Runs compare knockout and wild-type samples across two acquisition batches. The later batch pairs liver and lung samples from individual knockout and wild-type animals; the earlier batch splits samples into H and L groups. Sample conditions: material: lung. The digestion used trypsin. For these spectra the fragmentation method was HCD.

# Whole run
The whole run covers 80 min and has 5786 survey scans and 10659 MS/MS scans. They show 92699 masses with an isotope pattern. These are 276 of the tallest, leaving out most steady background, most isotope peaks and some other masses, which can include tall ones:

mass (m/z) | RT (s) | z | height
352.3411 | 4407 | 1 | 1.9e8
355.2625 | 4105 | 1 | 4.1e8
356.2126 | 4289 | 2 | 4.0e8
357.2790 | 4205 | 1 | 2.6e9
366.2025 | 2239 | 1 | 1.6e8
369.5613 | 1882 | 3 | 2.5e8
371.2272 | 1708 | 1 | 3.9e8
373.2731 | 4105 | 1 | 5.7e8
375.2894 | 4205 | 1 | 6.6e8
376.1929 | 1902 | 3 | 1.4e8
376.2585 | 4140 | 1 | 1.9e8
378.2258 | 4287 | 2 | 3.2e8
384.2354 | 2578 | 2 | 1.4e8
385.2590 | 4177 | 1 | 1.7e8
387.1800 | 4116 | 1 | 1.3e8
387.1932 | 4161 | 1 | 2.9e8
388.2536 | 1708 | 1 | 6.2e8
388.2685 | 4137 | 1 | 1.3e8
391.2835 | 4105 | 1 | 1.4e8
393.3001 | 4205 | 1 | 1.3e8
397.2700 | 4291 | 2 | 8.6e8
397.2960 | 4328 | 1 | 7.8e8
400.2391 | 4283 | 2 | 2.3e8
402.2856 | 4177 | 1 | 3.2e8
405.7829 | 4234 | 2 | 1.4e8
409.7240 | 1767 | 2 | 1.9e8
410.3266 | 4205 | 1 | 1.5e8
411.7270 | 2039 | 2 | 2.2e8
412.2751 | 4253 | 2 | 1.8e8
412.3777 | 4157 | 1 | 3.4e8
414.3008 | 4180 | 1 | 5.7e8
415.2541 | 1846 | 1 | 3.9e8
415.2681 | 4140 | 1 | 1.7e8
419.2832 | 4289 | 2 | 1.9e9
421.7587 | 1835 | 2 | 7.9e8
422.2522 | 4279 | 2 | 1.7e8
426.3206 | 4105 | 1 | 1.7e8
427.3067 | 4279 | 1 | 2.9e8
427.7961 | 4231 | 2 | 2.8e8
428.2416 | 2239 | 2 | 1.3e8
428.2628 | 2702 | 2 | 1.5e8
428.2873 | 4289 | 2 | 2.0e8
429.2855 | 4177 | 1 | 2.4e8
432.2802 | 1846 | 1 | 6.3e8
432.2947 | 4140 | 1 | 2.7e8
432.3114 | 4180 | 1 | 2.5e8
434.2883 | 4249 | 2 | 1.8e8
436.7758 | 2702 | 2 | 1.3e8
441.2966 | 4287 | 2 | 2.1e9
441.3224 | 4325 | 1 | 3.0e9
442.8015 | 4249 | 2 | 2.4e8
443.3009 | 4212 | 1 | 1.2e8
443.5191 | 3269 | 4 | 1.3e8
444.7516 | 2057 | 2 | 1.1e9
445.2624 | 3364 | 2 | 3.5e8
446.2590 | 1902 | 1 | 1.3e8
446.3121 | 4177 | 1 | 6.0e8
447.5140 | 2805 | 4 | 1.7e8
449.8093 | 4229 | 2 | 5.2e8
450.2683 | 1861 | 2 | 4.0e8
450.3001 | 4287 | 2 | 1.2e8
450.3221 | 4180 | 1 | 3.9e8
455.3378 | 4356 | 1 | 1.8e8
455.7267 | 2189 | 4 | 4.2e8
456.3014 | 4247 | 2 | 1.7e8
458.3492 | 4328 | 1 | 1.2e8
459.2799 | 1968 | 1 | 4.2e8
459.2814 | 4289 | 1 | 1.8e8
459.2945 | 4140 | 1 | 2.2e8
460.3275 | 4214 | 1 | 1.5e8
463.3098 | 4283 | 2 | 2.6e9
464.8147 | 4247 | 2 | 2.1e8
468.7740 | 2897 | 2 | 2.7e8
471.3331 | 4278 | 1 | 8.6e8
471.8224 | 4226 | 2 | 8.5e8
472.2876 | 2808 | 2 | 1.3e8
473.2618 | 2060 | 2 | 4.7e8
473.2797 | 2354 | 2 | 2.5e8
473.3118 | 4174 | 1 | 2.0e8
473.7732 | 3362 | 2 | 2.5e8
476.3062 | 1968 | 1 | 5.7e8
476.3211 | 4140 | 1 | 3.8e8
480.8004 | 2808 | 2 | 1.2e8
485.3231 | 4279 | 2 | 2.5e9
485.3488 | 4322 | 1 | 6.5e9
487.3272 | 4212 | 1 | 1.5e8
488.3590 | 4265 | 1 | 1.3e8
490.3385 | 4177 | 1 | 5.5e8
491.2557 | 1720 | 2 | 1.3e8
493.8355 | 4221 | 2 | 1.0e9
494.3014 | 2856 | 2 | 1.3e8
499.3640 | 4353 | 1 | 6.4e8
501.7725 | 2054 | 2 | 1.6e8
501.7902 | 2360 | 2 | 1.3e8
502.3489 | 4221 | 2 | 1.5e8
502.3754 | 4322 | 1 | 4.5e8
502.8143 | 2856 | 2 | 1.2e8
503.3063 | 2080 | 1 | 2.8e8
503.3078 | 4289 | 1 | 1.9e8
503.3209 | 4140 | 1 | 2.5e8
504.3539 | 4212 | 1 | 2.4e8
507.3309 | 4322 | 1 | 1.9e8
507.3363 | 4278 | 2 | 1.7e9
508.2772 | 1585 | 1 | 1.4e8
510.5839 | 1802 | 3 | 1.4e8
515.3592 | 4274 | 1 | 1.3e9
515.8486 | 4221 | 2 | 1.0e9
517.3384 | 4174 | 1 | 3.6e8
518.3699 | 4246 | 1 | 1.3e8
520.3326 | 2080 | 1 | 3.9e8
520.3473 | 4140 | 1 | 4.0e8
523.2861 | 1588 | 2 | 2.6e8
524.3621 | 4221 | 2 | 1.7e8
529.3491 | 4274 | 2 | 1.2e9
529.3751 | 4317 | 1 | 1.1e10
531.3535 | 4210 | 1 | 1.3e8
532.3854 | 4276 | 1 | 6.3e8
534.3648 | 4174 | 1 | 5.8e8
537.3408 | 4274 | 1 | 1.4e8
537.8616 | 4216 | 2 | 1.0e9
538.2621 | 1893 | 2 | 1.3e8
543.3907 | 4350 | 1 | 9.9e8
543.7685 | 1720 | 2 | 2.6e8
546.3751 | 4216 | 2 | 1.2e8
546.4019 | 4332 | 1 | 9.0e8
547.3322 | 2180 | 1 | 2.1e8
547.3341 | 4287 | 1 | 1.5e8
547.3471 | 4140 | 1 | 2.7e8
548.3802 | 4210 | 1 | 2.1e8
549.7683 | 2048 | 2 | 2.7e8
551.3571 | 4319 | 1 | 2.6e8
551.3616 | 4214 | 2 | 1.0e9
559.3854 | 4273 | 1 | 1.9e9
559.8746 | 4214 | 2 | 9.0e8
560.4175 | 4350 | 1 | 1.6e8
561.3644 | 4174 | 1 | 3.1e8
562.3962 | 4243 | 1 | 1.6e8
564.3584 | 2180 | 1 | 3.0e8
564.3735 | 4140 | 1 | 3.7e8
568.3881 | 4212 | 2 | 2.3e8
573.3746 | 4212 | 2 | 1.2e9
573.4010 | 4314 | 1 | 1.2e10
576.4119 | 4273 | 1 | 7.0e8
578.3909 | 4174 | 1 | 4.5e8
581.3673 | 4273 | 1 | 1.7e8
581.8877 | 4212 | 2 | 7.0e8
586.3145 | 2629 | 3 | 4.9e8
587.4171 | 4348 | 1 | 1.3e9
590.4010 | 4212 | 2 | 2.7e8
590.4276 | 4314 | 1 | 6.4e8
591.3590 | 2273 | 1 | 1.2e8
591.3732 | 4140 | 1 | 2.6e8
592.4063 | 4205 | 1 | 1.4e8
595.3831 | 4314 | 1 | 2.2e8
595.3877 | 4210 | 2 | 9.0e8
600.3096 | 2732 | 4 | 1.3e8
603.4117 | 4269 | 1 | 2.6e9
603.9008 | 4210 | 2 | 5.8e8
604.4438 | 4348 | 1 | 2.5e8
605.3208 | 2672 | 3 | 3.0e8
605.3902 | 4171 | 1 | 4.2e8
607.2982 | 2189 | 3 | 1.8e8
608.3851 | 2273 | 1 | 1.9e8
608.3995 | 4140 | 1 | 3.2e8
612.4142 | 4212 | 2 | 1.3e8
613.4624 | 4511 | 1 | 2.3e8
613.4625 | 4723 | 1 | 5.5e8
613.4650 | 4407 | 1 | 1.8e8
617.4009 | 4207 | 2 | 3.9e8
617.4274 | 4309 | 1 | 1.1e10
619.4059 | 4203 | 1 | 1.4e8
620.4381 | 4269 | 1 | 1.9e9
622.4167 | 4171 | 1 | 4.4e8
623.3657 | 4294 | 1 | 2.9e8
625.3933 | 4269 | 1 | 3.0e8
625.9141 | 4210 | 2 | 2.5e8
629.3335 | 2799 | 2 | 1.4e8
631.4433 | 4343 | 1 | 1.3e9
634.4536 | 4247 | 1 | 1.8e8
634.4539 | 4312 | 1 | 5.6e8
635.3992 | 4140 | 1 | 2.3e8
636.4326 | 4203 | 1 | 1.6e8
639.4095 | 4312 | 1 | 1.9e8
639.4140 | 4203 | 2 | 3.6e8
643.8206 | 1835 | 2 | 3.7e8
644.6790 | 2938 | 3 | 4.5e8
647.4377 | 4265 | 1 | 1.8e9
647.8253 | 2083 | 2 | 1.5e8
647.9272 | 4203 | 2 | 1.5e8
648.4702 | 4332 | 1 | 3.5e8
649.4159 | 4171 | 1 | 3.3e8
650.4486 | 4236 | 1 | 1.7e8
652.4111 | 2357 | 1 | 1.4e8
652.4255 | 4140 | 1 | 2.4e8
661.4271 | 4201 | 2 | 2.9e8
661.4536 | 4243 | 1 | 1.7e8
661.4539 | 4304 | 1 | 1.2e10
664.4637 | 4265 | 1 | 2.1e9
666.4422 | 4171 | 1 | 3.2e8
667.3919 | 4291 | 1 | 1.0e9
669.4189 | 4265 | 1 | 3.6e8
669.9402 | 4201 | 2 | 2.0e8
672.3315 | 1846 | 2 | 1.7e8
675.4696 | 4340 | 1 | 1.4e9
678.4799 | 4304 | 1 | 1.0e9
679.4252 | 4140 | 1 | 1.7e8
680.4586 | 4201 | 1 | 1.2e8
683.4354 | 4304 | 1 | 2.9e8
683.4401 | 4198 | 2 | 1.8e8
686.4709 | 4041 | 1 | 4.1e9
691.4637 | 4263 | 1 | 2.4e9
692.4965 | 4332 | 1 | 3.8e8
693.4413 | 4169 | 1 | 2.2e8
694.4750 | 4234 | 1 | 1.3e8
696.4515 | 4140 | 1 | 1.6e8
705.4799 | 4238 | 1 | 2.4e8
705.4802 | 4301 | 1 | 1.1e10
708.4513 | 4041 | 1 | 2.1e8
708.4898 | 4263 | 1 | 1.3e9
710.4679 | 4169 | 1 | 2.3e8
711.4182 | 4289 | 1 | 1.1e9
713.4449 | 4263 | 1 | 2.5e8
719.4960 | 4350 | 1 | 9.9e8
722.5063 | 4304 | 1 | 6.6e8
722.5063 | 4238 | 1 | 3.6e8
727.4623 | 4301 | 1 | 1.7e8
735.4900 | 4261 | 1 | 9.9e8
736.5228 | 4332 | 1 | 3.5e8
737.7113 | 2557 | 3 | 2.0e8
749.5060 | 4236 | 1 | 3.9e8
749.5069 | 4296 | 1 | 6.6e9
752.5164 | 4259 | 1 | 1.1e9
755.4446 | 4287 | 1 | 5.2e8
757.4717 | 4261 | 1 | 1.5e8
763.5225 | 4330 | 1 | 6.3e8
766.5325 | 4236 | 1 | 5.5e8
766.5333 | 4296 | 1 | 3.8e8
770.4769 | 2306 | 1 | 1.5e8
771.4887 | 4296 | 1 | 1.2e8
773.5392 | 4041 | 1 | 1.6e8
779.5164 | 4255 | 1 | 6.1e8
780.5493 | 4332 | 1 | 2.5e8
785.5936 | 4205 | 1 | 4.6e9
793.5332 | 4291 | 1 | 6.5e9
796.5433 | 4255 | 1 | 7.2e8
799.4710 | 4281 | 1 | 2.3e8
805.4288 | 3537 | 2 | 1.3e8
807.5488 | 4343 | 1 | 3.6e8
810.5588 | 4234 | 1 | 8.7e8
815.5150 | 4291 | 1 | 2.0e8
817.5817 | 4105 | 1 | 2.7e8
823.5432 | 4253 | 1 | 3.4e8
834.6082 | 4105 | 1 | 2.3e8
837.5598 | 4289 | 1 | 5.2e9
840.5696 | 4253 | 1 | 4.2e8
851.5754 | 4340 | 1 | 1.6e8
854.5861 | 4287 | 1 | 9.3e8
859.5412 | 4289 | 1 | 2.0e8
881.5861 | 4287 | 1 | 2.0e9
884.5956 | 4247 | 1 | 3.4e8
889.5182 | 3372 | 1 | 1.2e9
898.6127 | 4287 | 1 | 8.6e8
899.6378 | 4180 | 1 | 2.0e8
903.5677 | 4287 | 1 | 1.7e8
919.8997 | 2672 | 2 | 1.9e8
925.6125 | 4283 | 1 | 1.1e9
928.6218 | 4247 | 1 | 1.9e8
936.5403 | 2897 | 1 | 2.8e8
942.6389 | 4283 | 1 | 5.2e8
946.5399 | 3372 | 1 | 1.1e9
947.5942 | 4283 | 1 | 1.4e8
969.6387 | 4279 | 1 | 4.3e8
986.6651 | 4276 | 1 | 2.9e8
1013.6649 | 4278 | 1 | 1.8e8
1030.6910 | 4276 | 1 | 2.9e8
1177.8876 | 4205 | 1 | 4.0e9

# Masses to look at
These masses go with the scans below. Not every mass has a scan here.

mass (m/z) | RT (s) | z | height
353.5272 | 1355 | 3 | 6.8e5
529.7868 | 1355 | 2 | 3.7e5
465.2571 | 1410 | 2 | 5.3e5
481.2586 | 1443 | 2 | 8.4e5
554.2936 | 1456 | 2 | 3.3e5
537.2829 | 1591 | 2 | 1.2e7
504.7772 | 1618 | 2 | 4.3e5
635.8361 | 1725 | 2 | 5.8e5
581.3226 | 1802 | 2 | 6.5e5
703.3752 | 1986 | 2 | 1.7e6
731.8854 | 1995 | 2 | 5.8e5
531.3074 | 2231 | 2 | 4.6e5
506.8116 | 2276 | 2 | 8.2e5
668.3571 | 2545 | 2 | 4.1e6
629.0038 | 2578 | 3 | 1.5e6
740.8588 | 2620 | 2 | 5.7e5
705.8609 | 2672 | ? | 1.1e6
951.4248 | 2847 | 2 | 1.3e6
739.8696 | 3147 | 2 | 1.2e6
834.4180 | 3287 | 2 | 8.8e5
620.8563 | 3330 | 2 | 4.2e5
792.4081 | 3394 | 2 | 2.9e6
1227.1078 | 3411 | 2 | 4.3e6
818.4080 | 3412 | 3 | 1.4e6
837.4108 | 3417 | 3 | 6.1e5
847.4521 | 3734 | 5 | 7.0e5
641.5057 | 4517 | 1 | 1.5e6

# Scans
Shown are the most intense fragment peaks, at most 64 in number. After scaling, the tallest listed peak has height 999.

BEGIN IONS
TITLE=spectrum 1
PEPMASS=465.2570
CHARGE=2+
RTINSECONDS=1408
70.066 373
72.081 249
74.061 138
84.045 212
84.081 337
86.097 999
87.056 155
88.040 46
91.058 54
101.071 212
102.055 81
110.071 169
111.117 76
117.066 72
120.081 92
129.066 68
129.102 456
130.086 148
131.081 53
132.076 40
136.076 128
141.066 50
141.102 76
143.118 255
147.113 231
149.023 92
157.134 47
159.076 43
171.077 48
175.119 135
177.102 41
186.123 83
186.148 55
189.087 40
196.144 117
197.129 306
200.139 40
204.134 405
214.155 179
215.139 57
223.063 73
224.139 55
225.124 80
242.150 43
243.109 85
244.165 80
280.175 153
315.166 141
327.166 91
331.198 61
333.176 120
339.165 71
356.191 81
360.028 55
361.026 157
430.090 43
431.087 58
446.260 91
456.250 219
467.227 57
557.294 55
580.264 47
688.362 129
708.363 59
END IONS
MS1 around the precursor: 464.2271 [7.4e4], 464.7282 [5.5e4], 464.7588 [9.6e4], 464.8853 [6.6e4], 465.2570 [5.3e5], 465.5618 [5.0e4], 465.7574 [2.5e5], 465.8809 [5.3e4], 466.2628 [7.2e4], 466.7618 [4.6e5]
Call: QLNQLEGK, 99%
Peaks accounted for: {"147.113": "y1+ +K", "204.134": "y2+ +G", "333.176": "y3+ +E", "446.260": "y4+ +L", "688.362": "y6+ +NQ", "242.150": "b2+ +QL", "356.191": "b3+ +N", "129.102": "y1-H2O+", "130.086": "y1-NH3+", "186.123": "y2-H2O+", "315.166": "y3-H2O+", "557.294": "y5-NH3+", "224.139": "b2-H2O+", "225.124": "b2-NH3+", "339.165": "b3-NH3+", "467.227": "b4-NH3+", "708.363": "b6-H2O+", "101.071": "a1+", "214.155": "a2+", "456.250": "prec-H2O++", "84.045": "imm E-H2O", "84.081": "imm K-NH3", "86.097": "imm L/I", "87.056": "imm N", "102.055": "imm E"}

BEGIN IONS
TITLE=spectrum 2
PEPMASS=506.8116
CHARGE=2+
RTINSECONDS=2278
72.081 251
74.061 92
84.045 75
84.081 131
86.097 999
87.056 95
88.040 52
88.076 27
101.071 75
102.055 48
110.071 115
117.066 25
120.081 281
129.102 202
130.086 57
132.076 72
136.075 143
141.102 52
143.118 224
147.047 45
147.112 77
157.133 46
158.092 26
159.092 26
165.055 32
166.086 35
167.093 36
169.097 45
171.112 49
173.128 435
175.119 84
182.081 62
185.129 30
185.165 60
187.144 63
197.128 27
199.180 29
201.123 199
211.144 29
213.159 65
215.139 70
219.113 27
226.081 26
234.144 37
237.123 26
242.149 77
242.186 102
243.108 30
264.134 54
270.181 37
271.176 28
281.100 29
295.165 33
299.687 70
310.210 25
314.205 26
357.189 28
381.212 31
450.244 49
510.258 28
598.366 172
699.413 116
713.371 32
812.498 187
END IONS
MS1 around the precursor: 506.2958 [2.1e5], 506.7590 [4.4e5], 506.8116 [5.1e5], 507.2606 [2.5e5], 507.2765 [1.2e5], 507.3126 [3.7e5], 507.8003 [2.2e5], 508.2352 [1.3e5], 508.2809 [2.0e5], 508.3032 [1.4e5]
Call: SIITPNVLR, 95%
Peaks accounted for: {"175.119": "y1+ +R", "598.366": "y5+", "299.687": "y5++", "699.413": "y6+ +T", "812.498": "y7+ +I", "201.123": "b2+ +SI", "314.205": "b3+ +I", "158.092": "y1-NH3+", "271.176": "y2-NH3+", "173.128": "a2+", "185.165": "VL-CO internal", "187.144": "IT-CO internal", "197.128": "IT-H2O internal", "213.159": "VL internal", "215.139": "IT internal", "72.081": "imm V", "74.061": "imm T", "86.097": "imm L/I", "87.056": "imm N"}

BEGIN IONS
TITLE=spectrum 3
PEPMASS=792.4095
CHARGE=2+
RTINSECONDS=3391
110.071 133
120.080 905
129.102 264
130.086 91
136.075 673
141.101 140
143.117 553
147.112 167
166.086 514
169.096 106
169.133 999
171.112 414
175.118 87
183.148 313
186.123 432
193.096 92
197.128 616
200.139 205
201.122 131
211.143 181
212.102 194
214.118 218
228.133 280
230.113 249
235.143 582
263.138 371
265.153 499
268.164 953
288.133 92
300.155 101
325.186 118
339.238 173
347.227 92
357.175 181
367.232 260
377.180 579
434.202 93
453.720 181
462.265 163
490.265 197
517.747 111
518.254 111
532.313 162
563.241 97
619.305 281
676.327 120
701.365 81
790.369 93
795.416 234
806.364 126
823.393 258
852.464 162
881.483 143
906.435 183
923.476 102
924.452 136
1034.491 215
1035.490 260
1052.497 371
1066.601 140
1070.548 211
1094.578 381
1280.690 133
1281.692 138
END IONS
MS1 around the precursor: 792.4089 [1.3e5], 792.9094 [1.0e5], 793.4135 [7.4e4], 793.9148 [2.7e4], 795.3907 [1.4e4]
Call: YVNLEGFTQPVAVF, 99%
Peaks accounted for: {"166.086": "y1+ +F", "265.153": "y2+ +V", "532.313": "y5+ +PVA", "263.138": "b2+ +YV", "377.180": "b3+ +N", "490.265": "b4+ +L", "619.305": "b5+ +E", "676.327": "b6+ +G", "823.393": "b7+ +F", "1052.497": "b9+ +TQ", "806.364": "b7-NH3+", "906.435": "b8-H2O+", "1034.491": "b9-H2O+", "235.143": "a2+", "268.164": "PVA internal", "300.155": "LEG internal", "325.186": "QPV internal", "357.175": "NLE internal", "367.232": "PVAV internal", "434.202": "GFTQ internal", "120.080": "imm F", "136.075": "imm Y", "1035.490": "b9-H2O+ M+1"}

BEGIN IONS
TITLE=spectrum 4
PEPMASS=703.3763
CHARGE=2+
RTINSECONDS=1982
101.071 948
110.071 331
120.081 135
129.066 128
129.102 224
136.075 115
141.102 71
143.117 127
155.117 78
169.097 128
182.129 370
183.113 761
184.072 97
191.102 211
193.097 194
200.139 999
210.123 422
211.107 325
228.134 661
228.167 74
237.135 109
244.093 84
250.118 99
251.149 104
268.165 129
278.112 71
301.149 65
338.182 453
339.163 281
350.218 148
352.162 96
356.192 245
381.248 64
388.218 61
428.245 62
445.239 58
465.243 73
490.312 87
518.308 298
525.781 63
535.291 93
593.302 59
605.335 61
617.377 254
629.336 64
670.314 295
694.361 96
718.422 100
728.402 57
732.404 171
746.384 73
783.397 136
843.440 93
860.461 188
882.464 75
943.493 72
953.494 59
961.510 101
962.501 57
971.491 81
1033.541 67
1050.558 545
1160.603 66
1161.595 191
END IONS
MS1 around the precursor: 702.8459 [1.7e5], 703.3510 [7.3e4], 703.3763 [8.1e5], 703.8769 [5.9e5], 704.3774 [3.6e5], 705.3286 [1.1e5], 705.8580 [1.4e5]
Call: QVQPAVLHVDQTA, 99%
Peaks accounted for: {"191.102": "y2+ +TA", "670.314": "y6+", "783.397": "y7+ +L", "882.464": "y8+ +V", "953.494": "y9+ +A", "1050.558": "y10+ +P", "525.781": "y10++", "228.134": "b2+ +QV", "356.192": "b3+ +Q", "301.149": "y3-H2O+", "1160.603": "y11-H2O+", "1161.595": "y11-NH3+", "210.123": "b2-H2O+", "211.107": "b2-NH3+", "338.182": "b3-H2O+", "339.163": "b3-NH3+", "605.335": "b6-H2O+", "718.422": "b7-H2O+", "428.245": "b8-H2O++", "535.291": "b10-H2O++", "101.071": "a1+", "200.139": "a2+", "694.361": "prec-H2O++", "141.102": "PA-CO internal", "169.097": "PA internal", "237.135": "HV internal", "244.093": "DQ internal", "251.149": "LH internal", "268.165": "PAV internal", "350.218": "VLH internal", "352.162": "HVD internal", "381.248": "PAVL internal", "465.243": "LHVD internal", "518.308": "PAVLH internal", "617.377": "PAVLHV internal", "110.071": "imm H"}

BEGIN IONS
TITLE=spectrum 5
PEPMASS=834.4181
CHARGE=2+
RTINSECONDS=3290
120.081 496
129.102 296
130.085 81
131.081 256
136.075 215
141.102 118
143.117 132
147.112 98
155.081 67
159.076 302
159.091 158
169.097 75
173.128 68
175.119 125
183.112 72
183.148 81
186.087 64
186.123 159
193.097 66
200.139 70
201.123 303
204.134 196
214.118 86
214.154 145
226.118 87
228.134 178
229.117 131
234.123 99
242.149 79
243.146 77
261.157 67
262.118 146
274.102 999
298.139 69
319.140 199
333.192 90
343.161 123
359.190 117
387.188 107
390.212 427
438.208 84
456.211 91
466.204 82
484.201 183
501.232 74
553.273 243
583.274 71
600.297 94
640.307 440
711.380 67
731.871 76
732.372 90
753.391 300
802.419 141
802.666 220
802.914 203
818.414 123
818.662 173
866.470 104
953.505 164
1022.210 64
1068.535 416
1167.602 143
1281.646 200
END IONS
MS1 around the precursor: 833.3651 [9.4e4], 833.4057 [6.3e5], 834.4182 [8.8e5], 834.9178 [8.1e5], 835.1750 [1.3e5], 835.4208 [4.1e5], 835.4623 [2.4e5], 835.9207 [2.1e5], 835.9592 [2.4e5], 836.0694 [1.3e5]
Call: unassigned

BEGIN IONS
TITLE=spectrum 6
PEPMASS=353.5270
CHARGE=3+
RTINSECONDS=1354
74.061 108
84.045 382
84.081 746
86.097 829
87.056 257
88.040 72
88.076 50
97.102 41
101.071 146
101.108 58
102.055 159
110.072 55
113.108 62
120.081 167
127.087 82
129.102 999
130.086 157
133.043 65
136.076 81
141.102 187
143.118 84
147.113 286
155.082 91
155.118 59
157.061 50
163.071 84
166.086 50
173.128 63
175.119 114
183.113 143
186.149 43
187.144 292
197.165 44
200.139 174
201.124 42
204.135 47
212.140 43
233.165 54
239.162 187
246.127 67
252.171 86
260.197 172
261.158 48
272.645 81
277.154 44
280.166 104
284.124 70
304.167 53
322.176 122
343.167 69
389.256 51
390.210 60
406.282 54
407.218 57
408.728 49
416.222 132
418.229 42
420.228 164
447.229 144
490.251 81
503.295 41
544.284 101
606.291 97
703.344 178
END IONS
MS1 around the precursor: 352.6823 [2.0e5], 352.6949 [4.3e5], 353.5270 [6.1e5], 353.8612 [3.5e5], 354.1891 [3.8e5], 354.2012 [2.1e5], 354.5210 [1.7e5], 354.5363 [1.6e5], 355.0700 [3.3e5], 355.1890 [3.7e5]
Call: NLKPGEC[Carbamidomethyl]LK, 99%
Peaks accounted for: {"147.113": "y1+ +K", "74.061": "y1++", "260.197": "y2+ +L", "420.228": "y3+ +C[Carbamidomethyl]", "606.291": "y5+ +GE", "703.344": "y6+ +P", "416.222": "y7++ +K", "129.102": "y1-H2O+", "130.086": "y1-NH3+", "343.167": "y6-H2O++", "407.218": "y7-H2O++", "87.056": "a1+", "200.139": "a2+", "284.124": "PGE internal", "84.045": "imm E-H2O", "84.081": "imm K-NH3", "86.097": "imm L/I", "101.108": "imm K", "102.055": "imm E", "133.043": "imm C(cam)"}

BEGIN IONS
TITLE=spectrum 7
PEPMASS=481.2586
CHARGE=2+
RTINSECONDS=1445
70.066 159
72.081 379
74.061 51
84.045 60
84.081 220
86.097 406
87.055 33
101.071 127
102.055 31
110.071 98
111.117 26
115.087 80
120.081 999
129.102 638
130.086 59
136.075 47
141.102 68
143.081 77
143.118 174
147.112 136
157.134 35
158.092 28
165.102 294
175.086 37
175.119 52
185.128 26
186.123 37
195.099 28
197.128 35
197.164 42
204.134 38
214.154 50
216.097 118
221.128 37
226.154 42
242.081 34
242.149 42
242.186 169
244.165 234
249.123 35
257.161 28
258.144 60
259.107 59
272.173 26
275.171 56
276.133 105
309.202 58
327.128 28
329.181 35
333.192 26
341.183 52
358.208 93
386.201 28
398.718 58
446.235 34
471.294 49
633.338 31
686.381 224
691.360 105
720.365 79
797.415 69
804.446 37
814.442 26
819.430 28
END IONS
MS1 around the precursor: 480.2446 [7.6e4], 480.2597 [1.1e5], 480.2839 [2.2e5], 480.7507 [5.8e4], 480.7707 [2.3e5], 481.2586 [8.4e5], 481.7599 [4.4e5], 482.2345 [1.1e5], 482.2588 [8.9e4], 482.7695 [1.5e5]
Call: FQSQINPK, 99%
Peaks accounted for: {"147.112": "y1+ +K", "244.165": "y2+ +P", "358.208": "y3+ +N", "471.294": "y4+ +I", "686.381": "y6+ +SQ", "814.442": "y7+ +Q", "276.133": "b2+ +FQ", "129.102": "y1-H2O+", "130.086": "y1-NH3+", "226.154": "y2-H2O+", "341.183": "y3-NH3+", "797.415": "y7-NH3+", "398.718": "y7-H2O++", "259.107": "b2-NH3+", "214.154": "QI-CO internal", "216.097": "QS internal", "242.149": "QI internal", "329.181": "SQI internal", "70.066": "imm P", "84.045": "imm Q-NH3", "84.081": "imm K-NH3", "86.097": "imm L/I", "87.055": "imm N", "101.071": "imm Q", "120.081": "imm F"}

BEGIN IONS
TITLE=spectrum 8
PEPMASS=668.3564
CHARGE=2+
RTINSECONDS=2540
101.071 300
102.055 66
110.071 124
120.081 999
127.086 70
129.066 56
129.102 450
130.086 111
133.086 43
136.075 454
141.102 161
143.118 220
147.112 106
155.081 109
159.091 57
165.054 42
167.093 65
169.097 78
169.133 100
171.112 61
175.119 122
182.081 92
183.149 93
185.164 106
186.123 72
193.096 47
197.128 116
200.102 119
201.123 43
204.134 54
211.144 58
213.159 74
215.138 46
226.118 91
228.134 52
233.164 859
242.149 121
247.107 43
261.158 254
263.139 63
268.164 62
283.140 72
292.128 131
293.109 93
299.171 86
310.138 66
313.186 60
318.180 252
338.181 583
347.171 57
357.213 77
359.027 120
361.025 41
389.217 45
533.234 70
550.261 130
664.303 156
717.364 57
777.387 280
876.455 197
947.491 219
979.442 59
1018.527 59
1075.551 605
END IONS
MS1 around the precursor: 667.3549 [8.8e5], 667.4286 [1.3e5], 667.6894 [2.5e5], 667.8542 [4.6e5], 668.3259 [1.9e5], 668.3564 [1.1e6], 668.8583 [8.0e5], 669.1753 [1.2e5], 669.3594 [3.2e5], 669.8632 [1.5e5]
Call: FIGAAVLNPDYR, 99%
Peaks accounted for: {"175.119": "y1+ +R", "338.181": "y2+ +Y", "550.261": "y4+ +PD", "664.303": "y5+ +N", "777.387": "y6+ +L", "876.455": "y7+ +V", "947.491": "y8+ +A", "1018.527": "y9+ +A", "1075.551": "y10+ +G", "261.158": "b2+ +FI", "318.180": "b3+ +G", "389.217": "b4+ +A", "533.234": "y4-NH3+", "233.164": "a2+", "101.071": "GA-CO internal", "129.066": "GA internal", "143.118": "IG-CO internal", "171.112": "IG internal", "185.164": "VL-CO internal", "200.102": "GAA internal", "213.159": "VL internal", "228.134": "LN internal", "242.149": "IGA internal", "299.171": "GAAV internal", "313.186": "IGAA internal", "120.081": "imm F", "136.075": "imm Y"}

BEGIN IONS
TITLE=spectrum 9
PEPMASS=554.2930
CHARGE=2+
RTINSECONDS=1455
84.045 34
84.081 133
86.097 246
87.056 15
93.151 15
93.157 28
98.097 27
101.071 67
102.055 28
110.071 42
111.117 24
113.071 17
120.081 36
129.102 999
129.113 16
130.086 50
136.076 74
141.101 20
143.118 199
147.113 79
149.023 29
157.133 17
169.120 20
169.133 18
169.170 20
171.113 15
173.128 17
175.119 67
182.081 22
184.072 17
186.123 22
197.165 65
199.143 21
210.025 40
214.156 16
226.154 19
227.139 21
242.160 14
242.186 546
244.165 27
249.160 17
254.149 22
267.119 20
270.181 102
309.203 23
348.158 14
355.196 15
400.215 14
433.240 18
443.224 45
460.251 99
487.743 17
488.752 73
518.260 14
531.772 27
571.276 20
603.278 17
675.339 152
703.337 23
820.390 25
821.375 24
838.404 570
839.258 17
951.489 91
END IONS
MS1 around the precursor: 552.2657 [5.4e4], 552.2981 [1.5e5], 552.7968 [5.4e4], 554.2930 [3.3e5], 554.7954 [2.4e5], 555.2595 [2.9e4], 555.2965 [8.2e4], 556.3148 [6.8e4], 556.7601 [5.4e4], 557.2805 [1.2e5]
Call: [Carbamidomethyl]-VIYSQPSTR, 85%
Peaks accounted for: {"175.119": "y1+ +R", "460.251": "y4+ +PST", "675.339": "y6+ +SQ", "838.404": "y7+ +Y", "951.489": "y8+ +I", "270.181": "b2+ +[Carbamidomethyl]-VI", "433.240": "b3+ +Y", "443.224": "y4-NH3+", "571.276": "y5-NH3+", "820.390": "y7-H2O+", "821.375": "y7-NH3+", "129.102": "a1+", "242.186": "a2+", "84.045": "imm Q-NH3", "86.097": "imm L/I", "101.071": "imm Q", "129.113": "imm R", "136.076": "imm Y"}

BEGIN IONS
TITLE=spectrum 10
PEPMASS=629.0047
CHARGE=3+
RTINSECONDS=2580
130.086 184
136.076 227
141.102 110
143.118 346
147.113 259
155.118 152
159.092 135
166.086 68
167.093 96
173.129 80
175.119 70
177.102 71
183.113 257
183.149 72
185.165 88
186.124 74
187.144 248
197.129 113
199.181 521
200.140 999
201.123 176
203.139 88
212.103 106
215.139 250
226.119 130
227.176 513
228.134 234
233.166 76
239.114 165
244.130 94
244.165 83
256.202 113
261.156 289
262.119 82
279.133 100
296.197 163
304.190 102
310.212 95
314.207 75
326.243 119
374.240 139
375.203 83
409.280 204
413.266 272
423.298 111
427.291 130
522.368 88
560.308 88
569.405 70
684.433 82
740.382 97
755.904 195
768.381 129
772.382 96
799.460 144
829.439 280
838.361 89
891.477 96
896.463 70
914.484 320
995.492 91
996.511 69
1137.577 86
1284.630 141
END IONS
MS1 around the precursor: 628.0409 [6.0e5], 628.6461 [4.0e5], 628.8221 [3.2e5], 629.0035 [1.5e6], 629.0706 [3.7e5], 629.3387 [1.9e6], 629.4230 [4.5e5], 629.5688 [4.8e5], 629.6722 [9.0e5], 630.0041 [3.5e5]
Call: NLFNNQLLRPDADLNK, 90%
Peaks accounted for: {"147.113": "y1+ +K", "261.156": "y2+ +N", "374.240": "y3+ +L", "560.308": "y5+ +AD", "772.382": "y7+ +PD", "755.904": "y13++", "829.439": "y14++ +F", "228.134": "b2+ +NL", "375.203": "b3+ +F", "130.086": "y1-NH3+", "244.130": "y2-NH3+", "200.140": "a2+"}

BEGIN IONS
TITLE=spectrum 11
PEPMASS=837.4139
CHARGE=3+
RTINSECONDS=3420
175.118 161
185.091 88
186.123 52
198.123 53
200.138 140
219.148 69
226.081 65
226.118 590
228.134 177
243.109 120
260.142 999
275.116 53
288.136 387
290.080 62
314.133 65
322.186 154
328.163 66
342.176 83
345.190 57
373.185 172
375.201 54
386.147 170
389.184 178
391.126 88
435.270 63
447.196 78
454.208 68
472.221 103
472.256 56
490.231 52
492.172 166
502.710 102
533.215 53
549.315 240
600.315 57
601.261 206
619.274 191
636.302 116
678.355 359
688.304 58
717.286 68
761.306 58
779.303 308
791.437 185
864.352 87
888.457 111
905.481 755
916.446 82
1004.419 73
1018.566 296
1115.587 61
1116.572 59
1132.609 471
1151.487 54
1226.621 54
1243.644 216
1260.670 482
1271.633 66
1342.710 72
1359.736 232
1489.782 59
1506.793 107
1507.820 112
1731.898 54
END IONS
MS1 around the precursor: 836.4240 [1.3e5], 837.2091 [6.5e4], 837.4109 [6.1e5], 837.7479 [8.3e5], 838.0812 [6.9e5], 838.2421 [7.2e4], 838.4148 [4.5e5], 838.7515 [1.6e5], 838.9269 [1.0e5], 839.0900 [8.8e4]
Call: [Carbamidomethyl]-MVTTEC[Carbamidomethyl]PQFVQNINIENLFR, 50% / M[Carbamidomethyl]VTTEC[Carbamidomethyl]PQFVQNINIENLFR, 20%
Peaks accounted for under the best match: {"175.118": "y1+ +R", "322.186": "y2+ +F", "435.270": "y3+ +L", "549.315": "y4+ +N", "678.355": "y5+ +E", "791.437": "y6+ +I", "905.481": "y7+ +N", "1018.566": "y8+ +I", "1132.609": "y9+ +N", "1260.670": "y10+ +Q", "1359.736": "y11+ +V", "1506.793": "y12+ +F", "1731.898": "y14+ +PQ", "288.136": "b2+ +[Carbamidomethyl]-MV", "389.184": "b3+ +T", "490.231": "b4+ +T", "619.274": "b5+ +E", "779.303": "b6+ +C[Carbamidomethyl]", "1004.419": "b8+ +PQ", "1151.487": "b9+ +F", "888.457": "y7-NH3+", "1115.587": "y9-NH3+", "1243.644": "y10-NH3+", "1342.710": "y11-NH3+", "1489.782": "y12-NH3+", "472.221": "b4-H2O+", "601.261": "b5-H2O+", "260.142": "a2+", "198.123": "PQ-CO internal", "200.138": "VQ-CO internal", "226.118": "PQ internal", "228.134": "VQ internal", "243.109": "QN internal", "290.080": "EC[Carbamidomethyl] internal", "342.176": "VQN internal", "373.185": "PQF internal", "375.201": "QFV internal", "386.147": "C[Carbamidomethyl]PQ internal", "391.126": "TEC[Carbamidomethyl] internal", "472.256": "PQFV internal", "492.172": "TTEC[Carbamidomethyl] internal", "533.215": "C[Carbamidomethyl]PQF internal", "600.315": "PQFVQ internal"}

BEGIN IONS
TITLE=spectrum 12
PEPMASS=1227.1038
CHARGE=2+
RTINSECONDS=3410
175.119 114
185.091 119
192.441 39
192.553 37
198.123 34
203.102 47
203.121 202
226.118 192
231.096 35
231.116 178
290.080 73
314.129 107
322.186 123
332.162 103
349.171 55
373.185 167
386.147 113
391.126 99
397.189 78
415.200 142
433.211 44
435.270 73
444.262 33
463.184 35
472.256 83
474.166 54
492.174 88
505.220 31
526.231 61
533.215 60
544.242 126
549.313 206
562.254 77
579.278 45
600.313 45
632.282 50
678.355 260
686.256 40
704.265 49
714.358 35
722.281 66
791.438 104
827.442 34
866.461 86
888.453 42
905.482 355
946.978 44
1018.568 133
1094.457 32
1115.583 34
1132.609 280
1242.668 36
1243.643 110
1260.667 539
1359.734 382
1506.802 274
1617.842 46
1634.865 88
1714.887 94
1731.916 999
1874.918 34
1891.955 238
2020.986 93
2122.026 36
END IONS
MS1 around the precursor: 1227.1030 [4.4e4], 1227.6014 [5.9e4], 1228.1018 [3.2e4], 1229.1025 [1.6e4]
Call: MVTTEC[Carbamidomethyl]PQFVQNINIENLFR, 99%
Peaks accounted for: {"175.119": "y1+ +R", "322.186": "y2+ +F", "435.270": "y3+ +L", "549.313": "y4+ +N", "678.355": "y5+ +E", "791.438": "y6+ +I", "905.482": "y7+ +N", "1018.568": "y8+ +I", "1132.609": "y9+ +N", "1260.667": "y10+ +Q", "1359.734": "y11+ +V", "1506.802": "y12+ +F", "1634.865": "y13+ +Q", "1731.916": "y14+ +P", "866.461": "y14++", "1891.955": "y15+ +C[Carbamidomethyl]", "2020.986": "y16+ +E", "2122.026": "y17+ +T", "231.116": "b2+ +MV", "332.162": "b3+ +T", "433.211": "b4+ +T", "562.254": "b5+ +E", "722.281": "b6+ +C[Carbamidomethyl]", "1094.457": "b9+ +PQF", "888.453": "y7-NH3+", "1115.583": "y9-NH3+", "1243.643": "y10-NH3+", "1617.842": "y13-NH3+", "1714.887": "y14-NH3+", "1874.918": "y15-NH3+", "415.200": "b4-H2O+", "544.242": "b5-H2O+", "704.265": "b6-H2O+", "203.121": "a2+", "185.091": "TT-H2O internal", "198.123": "PQ-CO internal", "203.102": "TT internal", "226.118": "PQ internal", "231.096": "TE internal", "290.080": "EC[Carbamidomethyl] internal", "373.185": "PQF internal", "386.147": "C[Carbamidomethyl]PQ internal", "391.126": "TEC[Carbamidomethyl] internal", "472.256": "PQFV internal", "492.174": "TTEC[Carbamidomethyl] internal", "533.215": "C[Carbamidomethyl]PQF internal", "600.313": "PQFVQ internal", "714.358": "PQFVQN internal"}

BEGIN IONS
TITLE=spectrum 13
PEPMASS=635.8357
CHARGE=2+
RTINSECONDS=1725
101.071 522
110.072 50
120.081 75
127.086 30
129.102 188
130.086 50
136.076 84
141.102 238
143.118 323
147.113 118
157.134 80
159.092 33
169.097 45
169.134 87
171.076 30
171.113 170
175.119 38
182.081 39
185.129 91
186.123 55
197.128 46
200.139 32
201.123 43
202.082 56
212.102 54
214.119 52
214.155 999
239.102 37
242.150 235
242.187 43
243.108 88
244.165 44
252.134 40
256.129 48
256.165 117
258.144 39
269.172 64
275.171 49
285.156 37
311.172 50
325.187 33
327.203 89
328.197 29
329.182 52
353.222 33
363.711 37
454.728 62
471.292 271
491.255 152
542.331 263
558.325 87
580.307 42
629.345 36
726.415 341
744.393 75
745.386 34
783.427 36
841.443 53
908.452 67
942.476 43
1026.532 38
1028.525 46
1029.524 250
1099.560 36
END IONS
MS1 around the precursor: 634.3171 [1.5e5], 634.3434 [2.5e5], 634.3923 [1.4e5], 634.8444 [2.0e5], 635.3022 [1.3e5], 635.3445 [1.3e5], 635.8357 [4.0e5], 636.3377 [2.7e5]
Call: [Carbamidomethyl]-ALSTDPASPNLK, 70%
Peaks accounted for: {"147.113": "y1+ +K", "471.292": "y4+ +PNL", "558.325": "y5+ +S", "726.415": "y7+ +PA", "363.711": "y7++", "841.443": "y8+ +D", "1029.524": "y10+ +ST", "242.150": "b2+ +[Carbamidomethyl]-AL", "329.182": "b3+ +S", "129.102": "y1-H2O+", "130.086": "y1-NH3+", "242.187": "y2-H2O+", "311.172": "b3-H2O+", "101.071": "a1+", "214.155": "a2+", "141.102": "PA-CO internal", "169.097": "PA internal", "201.123": "LS internal", "212.102": "PN internal", "256.129": "PAS internal", "325.187": "PNL internal", "580.307": "PASPNL internal"}

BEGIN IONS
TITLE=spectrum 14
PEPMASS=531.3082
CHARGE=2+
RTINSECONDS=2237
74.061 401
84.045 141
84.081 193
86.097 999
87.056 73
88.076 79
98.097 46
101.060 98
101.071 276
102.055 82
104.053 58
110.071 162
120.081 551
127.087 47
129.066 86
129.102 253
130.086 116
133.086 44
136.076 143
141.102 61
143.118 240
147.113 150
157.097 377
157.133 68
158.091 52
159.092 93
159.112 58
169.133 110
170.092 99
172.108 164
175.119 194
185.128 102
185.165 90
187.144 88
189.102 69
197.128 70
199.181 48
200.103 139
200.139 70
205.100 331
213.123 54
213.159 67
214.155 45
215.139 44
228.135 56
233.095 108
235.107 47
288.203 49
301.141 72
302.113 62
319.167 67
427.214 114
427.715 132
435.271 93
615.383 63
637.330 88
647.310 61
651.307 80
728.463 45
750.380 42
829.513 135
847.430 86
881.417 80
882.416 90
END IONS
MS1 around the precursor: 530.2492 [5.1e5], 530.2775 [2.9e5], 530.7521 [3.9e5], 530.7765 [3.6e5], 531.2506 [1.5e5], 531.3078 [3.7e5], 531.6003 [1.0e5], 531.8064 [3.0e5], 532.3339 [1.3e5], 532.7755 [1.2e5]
Call: TMTIQQVIK, 55%
Peaks accounted for: {"147.113": "y1+ +K", "615.383": "y5+", "728.463": "y6+ +I", "829.513": "y7+ +T", "233.095": "b2+ +TM", "129.102": "y1-H2O+", "130.086": "y1-NH3+", "74.061": "a1+", "205.100": "a2+", "84.045": "imm Q-NH3", "84.081": "imm K-NH3", "86.097": "imm L/I", "101.071": "imm Q", "104.053": "imm M"}

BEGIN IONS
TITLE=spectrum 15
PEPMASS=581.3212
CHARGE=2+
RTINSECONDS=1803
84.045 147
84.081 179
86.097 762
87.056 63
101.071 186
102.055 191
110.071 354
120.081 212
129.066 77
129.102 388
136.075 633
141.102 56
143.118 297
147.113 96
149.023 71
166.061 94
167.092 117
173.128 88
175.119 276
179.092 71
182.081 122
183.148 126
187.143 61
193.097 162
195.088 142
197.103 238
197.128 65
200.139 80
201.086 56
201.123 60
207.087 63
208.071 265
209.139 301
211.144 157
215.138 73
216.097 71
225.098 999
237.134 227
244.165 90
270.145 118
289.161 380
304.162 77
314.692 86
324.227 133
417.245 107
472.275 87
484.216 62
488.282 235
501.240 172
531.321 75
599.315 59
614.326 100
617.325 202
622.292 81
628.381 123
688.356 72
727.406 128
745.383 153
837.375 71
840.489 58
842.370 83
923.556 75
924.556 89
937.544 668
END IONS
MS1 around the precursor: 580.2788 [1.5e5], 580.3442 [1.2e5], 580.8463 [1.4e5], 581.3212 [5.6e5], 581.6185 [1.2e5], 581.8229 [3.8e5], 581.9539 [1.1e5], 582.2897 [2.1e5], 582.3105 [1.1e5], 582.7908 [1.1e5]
Call: SHPLLIPDNR, 99%
Peaks accounted for: {"175.119": "y1+ +R", "289.161": "y2+ +N", "501.240": "y4+ +PD", "614.326": "y5+ +I", "727.406": "y6+ +L", "840.489": "y7+ +L", "937.544": "y8+ +P", "225.098": "b2+ +SH", "484.216": "y4-NH3+", "207.087": "b2-H2O+", "197.103": "a2+", "324.227": "PLL internal", "86.097": "imm L/I", "87.056": "imm N", "110.071": "imm H"}

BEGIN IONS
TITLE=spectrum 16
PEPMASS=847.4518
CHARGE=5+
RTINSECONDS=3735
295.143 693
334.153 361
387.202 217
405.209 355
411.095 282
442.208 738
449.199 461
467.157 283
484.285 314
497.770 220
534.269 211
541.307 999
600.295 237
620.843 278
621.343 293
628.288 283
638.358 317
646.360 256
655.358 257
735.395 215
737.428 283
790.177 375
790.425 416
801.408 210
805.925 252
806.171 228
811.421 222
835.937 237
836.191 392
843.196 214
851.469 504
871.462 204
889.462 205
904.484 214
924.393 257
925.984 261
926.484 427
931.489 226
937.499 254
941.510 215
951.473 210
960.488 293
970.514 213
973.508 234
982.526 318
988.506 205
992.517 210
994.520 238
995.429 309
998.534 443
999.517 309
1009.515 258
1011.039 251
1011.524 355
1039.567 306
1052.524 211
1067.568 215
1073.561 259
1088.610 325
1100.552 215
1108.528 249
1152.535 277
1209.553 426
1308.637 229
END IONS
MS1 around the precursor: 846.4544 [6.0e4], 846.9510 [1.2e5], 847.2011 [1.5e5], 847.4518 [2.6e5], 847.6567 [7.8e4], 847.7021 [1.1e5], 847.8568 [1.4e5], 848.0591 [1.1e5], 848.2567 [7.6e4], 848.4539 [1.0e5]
Call: no confident match

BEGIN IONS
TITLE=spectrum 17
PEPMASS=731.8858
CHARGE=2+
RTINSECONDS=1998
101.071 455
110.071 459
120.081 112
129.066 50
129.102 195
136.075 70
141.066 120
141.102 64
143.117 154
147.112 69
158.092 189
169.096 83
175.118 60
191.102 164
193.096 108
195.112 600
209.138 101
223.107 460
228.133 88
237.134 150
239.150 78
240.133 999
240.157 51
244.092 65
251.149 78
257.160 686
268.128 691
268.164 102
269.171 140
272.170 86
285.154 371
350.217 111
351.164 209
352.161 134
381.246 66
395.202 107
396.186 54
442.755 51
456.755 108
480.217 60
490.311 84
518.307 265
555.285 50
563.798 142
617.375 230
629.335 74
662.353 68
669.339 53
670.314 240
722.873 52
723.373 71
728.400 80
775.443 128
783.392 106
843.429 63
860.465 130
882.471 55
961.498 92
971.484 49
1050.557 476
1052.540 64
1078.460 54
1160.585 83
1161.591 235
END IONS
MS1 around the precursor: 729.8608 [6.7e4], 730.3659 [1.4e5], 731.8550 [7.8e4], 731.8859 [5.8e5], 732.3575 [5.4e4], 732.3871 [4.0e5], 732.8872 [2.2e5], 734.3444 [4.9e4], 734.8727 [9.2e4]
Relative to scan 4, this peptide measures about 57.02 Da heavier. The peaks in common include scan 4's y2+, y6+, y7+, y8+ and y10+. Moved by the same mass: that scan's b2+ to 285.154.
Call: [Carbamidomethyl]-QVQPAVLHVDQTA, 70%
Peaks accounted for: {"191.102": "y2+ +TA", "670.314": "y6+", "783.392": "y7+ +L", "882.471": "y8+ +V", "1050.557": "y10+ +PA", "285.154": "b2+ +[Carbamidomethyl]-QV", "1161.591": "y11-NH3+", "268.128": "b2-NH3+", "395.202": "b3-H2O+", "396.186": "b3-NH3+", "662.353": "b6-H2O+", "775.443": "b7-H2O+", "456.755": "b8-H2O++", "563.798": "b10-H2O++", "158.092": "a1+", "257.160": "a2+", "722.873": "prec-H2O++", "723.373": "prec-NH3++", "141.102": "PA-CO internal", "169.096": "PA internal", "209.138": "HV-CO internal", "228.133": "VQ internal", "237.134": "HV internal", "244.092": "DQ internal", "251.149": "LH internal", "268.164": "PAV internal", "350.217": "VLH internal", "352.161": "HVD internal", "381.246": "PAVL internal", "480.217": "HVDQ internal", "518.307": "PAVLH internal", "617.375": "PAVLHV internal", "101.071": "imm Q", "110.071": "imm H"}

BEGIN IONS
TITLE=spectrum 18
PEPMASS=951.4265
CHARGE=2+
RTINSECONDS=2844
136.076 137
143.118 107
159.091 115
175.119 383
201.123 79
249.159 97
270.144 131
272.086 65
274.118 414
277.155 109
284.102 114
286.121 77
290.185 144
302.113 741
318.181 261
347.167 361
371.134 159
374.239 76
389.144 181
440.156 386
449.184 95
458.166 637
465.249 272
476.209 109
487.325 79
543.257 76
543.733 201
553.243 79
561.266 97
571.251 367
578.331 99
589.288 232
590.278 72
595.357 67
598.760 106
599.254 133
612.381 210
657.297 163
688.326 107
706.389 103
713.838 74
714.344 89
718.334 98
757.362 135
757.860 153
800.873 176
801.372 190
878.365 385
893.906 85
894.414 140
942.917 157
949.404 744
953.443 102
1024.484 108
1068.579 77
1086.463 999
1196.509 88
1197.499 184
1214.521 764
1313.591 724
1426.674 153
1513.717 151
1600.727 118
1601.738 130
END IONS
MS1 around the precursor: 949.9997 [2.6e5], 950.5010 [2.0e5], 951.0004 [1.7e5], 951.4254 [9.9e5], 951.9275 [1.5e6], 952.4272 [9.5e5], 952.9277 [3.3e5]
Call: DWSSIVQHAC[Carbamidomethyl]ELEGDR, 99%
Peaks accounted for: {"175.119": "y1+ +R", "347.167": "y3+ +GD", "476.209": "y4+ +E", "589.288": "y5+ +L", "718.334": "y6+ +E", "878.365": "y7+ +C[Carbamidomethyl]", "949.404": "y8+ +A", "1086.463": "y9+ +H", "543.733": "y9++", "1214.521": "y10+ +Q", "1313.591": "y11+ +V", "657.297": "y11++", "1426.674": "y12+ +I", "1513.717": "y13+ +S", "757.362": "y13++", "1600.727": "y14+ +S", "800.873": "y14++", "893.906": "y15++ +W", "302.113": "b2+ +DW", "389.144": "b3+ +S", "688.326": "b6+ +SIV", "953.443": "b8+ +QH", "1024.484": "b9+ +A", "1196.509": "y10-H2O+", "1197.499": "y10-NH3+", "598.760": "y10-H2O++", "599.254": "y10-NH3++", "284.102": "b2-H2O+", "371.134": "b3-H2O+", "458.166": "b4-H2O+", "571.251": "b5-H2O+", "274.118": "a2+", "942.917": "prec-NH3++", "201.123": "SI internal", "159.091": "imm W", "757.860": "y13++ M+1", "801.372": "y14++ M+1", "894.414": "y15++ M+1", "1601.738": "y14+ M+1"}

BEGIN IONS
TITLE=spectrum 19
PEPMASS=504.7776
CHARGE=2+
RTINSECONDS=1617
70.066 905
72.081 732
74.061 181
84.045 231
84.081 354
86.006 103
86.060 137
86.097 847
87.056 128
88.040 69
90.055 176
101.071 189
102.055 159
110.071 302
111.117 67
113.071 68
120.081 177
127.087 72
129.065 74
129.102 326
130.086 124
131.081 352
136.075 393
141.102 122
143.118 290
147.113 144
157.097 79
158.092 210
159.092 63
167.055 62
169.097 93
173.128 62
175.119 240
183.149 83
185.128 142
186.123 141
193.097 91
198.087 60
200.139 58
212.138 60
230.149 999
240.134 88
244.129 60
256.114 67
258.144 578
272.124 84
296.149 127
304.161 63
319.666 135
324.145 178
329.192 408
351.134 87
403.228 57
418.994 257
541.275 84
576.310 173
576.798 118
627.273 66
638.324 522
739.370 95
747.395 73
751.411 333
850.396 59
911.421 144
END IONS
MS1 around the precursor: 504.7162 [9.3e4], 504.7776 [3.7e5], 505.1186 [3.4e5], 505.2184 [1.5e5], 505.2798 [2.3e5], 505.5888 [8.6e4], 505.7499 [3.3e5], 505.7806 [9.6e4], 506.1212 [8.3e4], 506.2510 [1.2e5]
Call: [Carbamidomethyl]-TVLPPDGPR, 35%
Peaks accounted for: {"175.119": "y1+ +R", "329.192": "y3+ +GP", "541.275": "y5+ +PD", "638.324": "y6+ +P", "319.666": "y6++", "751.411": "y7+ +L", "258.144": "b2+ +[Carbamidomethyl]-TV", "158.092": "y1-NH3+", "240.134": "b2-H2O+", "131.081": "a1+", "230.149": "a2+", "70.066": "imm P", "72.081": "imm V", "74.061": "imm T", "86.097": "imm L/I", "88.040": "imm D"}

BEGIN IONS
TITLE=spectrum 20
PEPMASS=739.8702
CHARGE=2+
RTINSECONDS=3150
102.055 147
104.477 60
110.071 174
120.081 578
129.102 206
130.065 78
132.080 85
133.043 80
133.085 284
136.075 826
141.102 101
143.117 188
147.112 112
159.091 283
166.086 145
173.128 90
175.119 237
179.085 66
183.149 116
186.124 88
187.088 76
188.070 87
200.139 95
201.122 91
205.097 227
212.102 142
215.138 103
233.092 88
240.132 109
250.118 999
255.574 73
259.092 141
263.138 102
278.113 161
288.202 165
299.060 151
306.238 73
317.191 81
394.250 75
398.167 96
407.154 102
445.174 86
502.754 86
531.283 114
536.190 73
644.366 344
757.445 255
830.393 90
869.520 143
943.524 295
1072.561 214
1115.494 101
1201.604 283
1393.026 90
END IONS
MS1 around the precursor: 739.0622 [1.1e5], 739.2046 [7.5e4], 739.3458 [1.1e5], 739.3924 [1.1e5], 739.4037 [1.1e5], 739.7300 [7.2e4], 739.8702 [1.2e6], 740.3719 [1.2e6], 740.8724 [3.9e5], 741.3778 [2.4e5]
Call: [Carbamidomethyl]-GYEEWLLNEIR, 70%
Peaks accounted for: {"175.119": "y1+ +R", "288.202": "y2+ +I", "531.283": "y4+ +NE", "644.366": "y5+ +L", "757.445": "y6+ +L", "943.524": "y7+ +W", "1072.561": "y8+ +E", "1201.604": "y9+ +E", "278.113": "b2+ +[Carbamidomethyl]-GY", "407.154": "b3+ +E", "536.190": "b4+ +E", "250.118": "a2+", "259.092": "EE internal", "102.055": "imm E", "136.075": "imm Y", "159.091": "imm W"}

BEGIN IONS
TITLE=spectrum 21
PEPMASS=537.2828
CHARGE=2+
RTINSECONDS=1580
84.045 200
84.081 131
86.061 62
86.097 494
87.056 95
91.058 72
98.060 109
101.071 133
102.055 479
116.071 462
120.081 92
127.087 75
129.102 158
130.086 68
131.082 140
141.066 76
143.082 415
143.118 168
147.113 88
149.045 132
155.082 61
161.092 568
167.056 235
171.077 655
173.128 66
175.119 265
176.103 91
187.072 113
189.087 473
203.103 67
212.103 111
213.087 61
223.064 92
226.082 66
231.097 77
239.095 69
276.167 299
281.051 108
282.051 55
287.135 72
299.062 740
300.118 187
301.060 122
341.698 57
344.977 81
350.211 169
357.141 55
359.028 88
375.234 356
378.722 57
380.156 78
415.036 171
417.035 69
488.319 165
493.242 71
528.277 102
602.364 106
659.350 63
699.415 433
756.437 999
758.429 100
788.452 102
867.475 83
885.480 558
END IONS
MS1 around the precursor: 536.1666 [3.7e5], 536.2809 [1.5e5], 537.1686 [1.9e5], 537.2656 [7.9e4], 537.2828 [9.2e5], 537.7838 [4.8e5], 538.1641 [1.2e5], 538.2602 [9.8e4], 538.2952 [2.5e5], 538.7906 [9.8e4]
Call: STEGPNLVTR, 99%
Peaks accounted for: {"175.119": "y1+ +R", "276.167": "y2+ +T", "375.234": "y3+ +V", "488.319": "y4+ +L", "602.364": "y5+ +N", "699.415": "y6+ +P", "350.211": "y6++", "756.437": "y7+ +G", "378.722": "y7++", "885.480": "y8+ +E", "189.087": "b2+ +ST", "341.698": "y6-NH3++", "867.475": "y8-H2O+", "171.077": "b2-H2O+", "300.118": "b3-H2O+", "357.141": "b4-H2O+", "161.092": "a2+", "528.277": "prec-H2O++", "127.087": "GP-CO internal", "155.082": "GP internal", "187.072": "EG internal", "203.103": "TE-CO internal", "212.103": "PN internal", "213.087": "TE-H2O internal", "231.097": "TE internal", "84.045": "imm E-H2O", "86.097": "imm L/I", "87.056": "imm N", "102.055": "imm E"}

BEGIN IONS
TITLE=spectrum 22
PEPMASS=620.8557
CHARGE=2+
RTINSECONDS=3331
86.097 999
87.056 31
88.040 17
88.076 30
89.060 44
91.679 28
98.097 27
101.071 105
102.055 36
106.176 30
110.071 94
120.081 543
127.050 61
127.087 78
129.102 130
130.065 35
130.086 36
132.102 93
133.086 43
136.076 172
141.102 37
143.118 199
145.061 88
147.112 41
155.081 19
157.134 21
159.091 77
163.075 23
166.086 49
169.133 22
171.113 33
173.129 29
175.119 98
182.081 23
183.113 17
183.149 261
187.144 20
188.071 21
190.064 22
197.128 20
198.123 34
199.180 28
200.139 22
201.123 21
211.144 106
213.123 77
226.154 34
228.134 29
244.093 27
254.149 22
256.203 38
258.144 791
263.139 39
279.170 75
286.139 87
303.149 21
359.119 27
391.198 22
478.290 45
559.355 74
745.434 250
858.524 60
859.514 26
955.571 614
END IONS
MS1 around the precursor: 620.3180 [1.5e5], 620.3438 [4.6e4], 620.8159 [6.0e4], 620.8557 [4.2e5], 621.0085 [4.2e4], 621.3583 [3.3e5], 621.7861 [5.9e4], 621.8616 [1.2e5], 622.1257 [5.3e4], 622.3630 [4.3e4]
Call: [Carbamidomethyl]-DIPIWGTLIR, 45%
Peaks accounted for: {"175.119": "y1+ +R", "559.355": "y5+", "745.434": "y6+ +W", "858.524": "y7+ +I", "955.571": "y8+ +P", "478.290": "y8++", "286.139": "b2+ +[Carbamidomethyl]-DI", "145.061": "a1+", "258.144": "a2+", "183.149": "IP-CO internal", "211.144": "IP internal", "86.097": "imm L/I", "88.040": "imm D", "159.091": "imm W"}

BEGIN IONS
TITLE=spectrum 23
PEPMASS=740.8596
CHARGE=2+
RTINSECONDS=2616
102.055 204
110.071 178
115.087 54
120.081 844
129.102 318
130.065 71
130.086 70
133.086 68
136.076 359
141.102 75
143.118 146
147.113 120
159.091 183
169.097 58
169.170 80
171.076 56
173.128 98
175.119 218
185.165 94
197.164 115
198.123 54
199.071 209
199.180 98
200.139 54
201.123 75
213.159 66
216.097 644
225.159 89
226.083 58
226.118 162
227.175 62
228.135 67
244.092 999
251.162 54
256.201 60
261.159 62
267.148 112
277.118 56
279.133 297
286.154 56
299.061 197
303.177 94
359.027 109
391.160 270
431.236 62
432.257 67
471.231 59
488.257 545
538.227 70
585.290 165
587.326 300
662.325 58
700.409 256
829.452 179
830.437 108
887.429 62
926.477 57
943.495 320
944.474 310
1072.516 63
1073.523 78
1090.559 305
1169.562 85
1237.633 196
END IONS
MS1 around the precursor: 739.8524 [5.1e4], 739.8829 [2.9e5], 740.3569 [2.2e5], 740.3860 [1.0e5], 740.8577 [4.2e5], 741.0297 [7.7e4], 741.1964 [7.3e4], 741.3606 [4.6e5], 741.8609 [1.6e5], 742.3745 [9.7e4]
Call: [Carbamidomethyl]-GEFFNELVGQQR, 70%
Peaks accounted for: {"175.119": "y1+ +R", "303.177": "y2+ +Q", "431.236": "y3+ +Q", "488.257": "y4+ +G", "587.326": "y5+ +V", "700.409": "y6+ +L", "829.452": "y7+ +E", "943.495": "y8+ +N", "1090.559": "y9+ +F", "1237.633": "y10+ +F", "244.092": "b2+ +[Carbamidomethyl]-GE", "391.160": "b3+ +F", "538.227": "b4+ +F", "286.154": "y2-NH3+", "471.231": "y4-NH3+", "926.477": "y8-NH3+", "226.083": "b2-H2O+", "216.097": "a2+", "185.165": "LV-CO internal", "213.159": "LV internal", "277.118": "EF internal", "102.055": "imm E", "120.081": "imm F"}

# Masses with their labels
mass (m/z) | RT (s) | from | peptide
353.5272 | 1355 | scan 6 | NLKPGEC[Carbamidomethyl]LK
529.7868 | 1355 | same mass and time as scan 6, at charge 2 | NLKPGEC[Carbamidomethyl]LK
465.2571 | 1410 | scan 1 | QLNQLEGK
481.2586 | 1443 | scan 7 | FQSQINPK
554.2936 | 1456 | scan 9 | [Carbamidomethyl]-VIYSQPSTR
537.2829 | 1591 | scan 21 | STEGPNLVTR
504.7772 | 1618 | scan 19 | [Carbamidomethyl]-TVLPPDGPR (only a guess)
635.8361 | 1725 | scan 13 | [Carbamidomethyl]-ALSTDPASPNLK (uncertain)
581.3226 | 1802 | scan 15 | SHPLLIPDNR
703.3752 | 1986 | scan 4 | QVQPAVLHVDQTA
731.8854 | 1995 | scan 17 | [Carbamidomethyl]-QVQPAVLHVDQTA (uncertain)
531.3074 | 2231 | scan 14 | TMTIQQVIK (uncertain)
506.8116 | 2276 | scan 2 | SIITPNVLR
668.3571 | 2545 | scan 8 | FIGAAVLNPDYR
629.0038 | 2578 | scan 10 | NLFNNQLLRPDADLNK
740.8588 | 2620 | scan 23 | [Carbamidomethyl]-GEFFNELVGQQR (uncertain)
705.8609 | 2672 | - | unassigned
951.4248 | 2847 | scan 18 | DWSSIVQHAC[Carbamidomethyl]ELEGDR
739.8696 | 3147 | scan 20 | [Carbamidomethyl]-GYEEWLLNEIR (uncertain)
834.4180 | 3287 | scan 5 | unassigned
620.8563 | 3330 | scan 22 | [Carbamidomethyl]-DIPIWGTLIR (only a guess)
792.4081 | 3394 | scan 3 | YVNLEGFTQPVAVF
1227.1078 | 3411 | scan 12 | MVTTEC[Carbamidomethyl]PQFVQNINIENLFR
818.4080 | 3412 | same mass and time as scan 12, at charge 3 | MVTTEC[Carbamidomethyl]PQFVQNINIENLFR
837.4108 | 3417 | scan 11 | [Carbamidomethyl]-MVTTEC[Carbamidomethyl]PQFVQNINIENLFR (only a guess)
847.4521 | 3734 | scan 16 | unassigned
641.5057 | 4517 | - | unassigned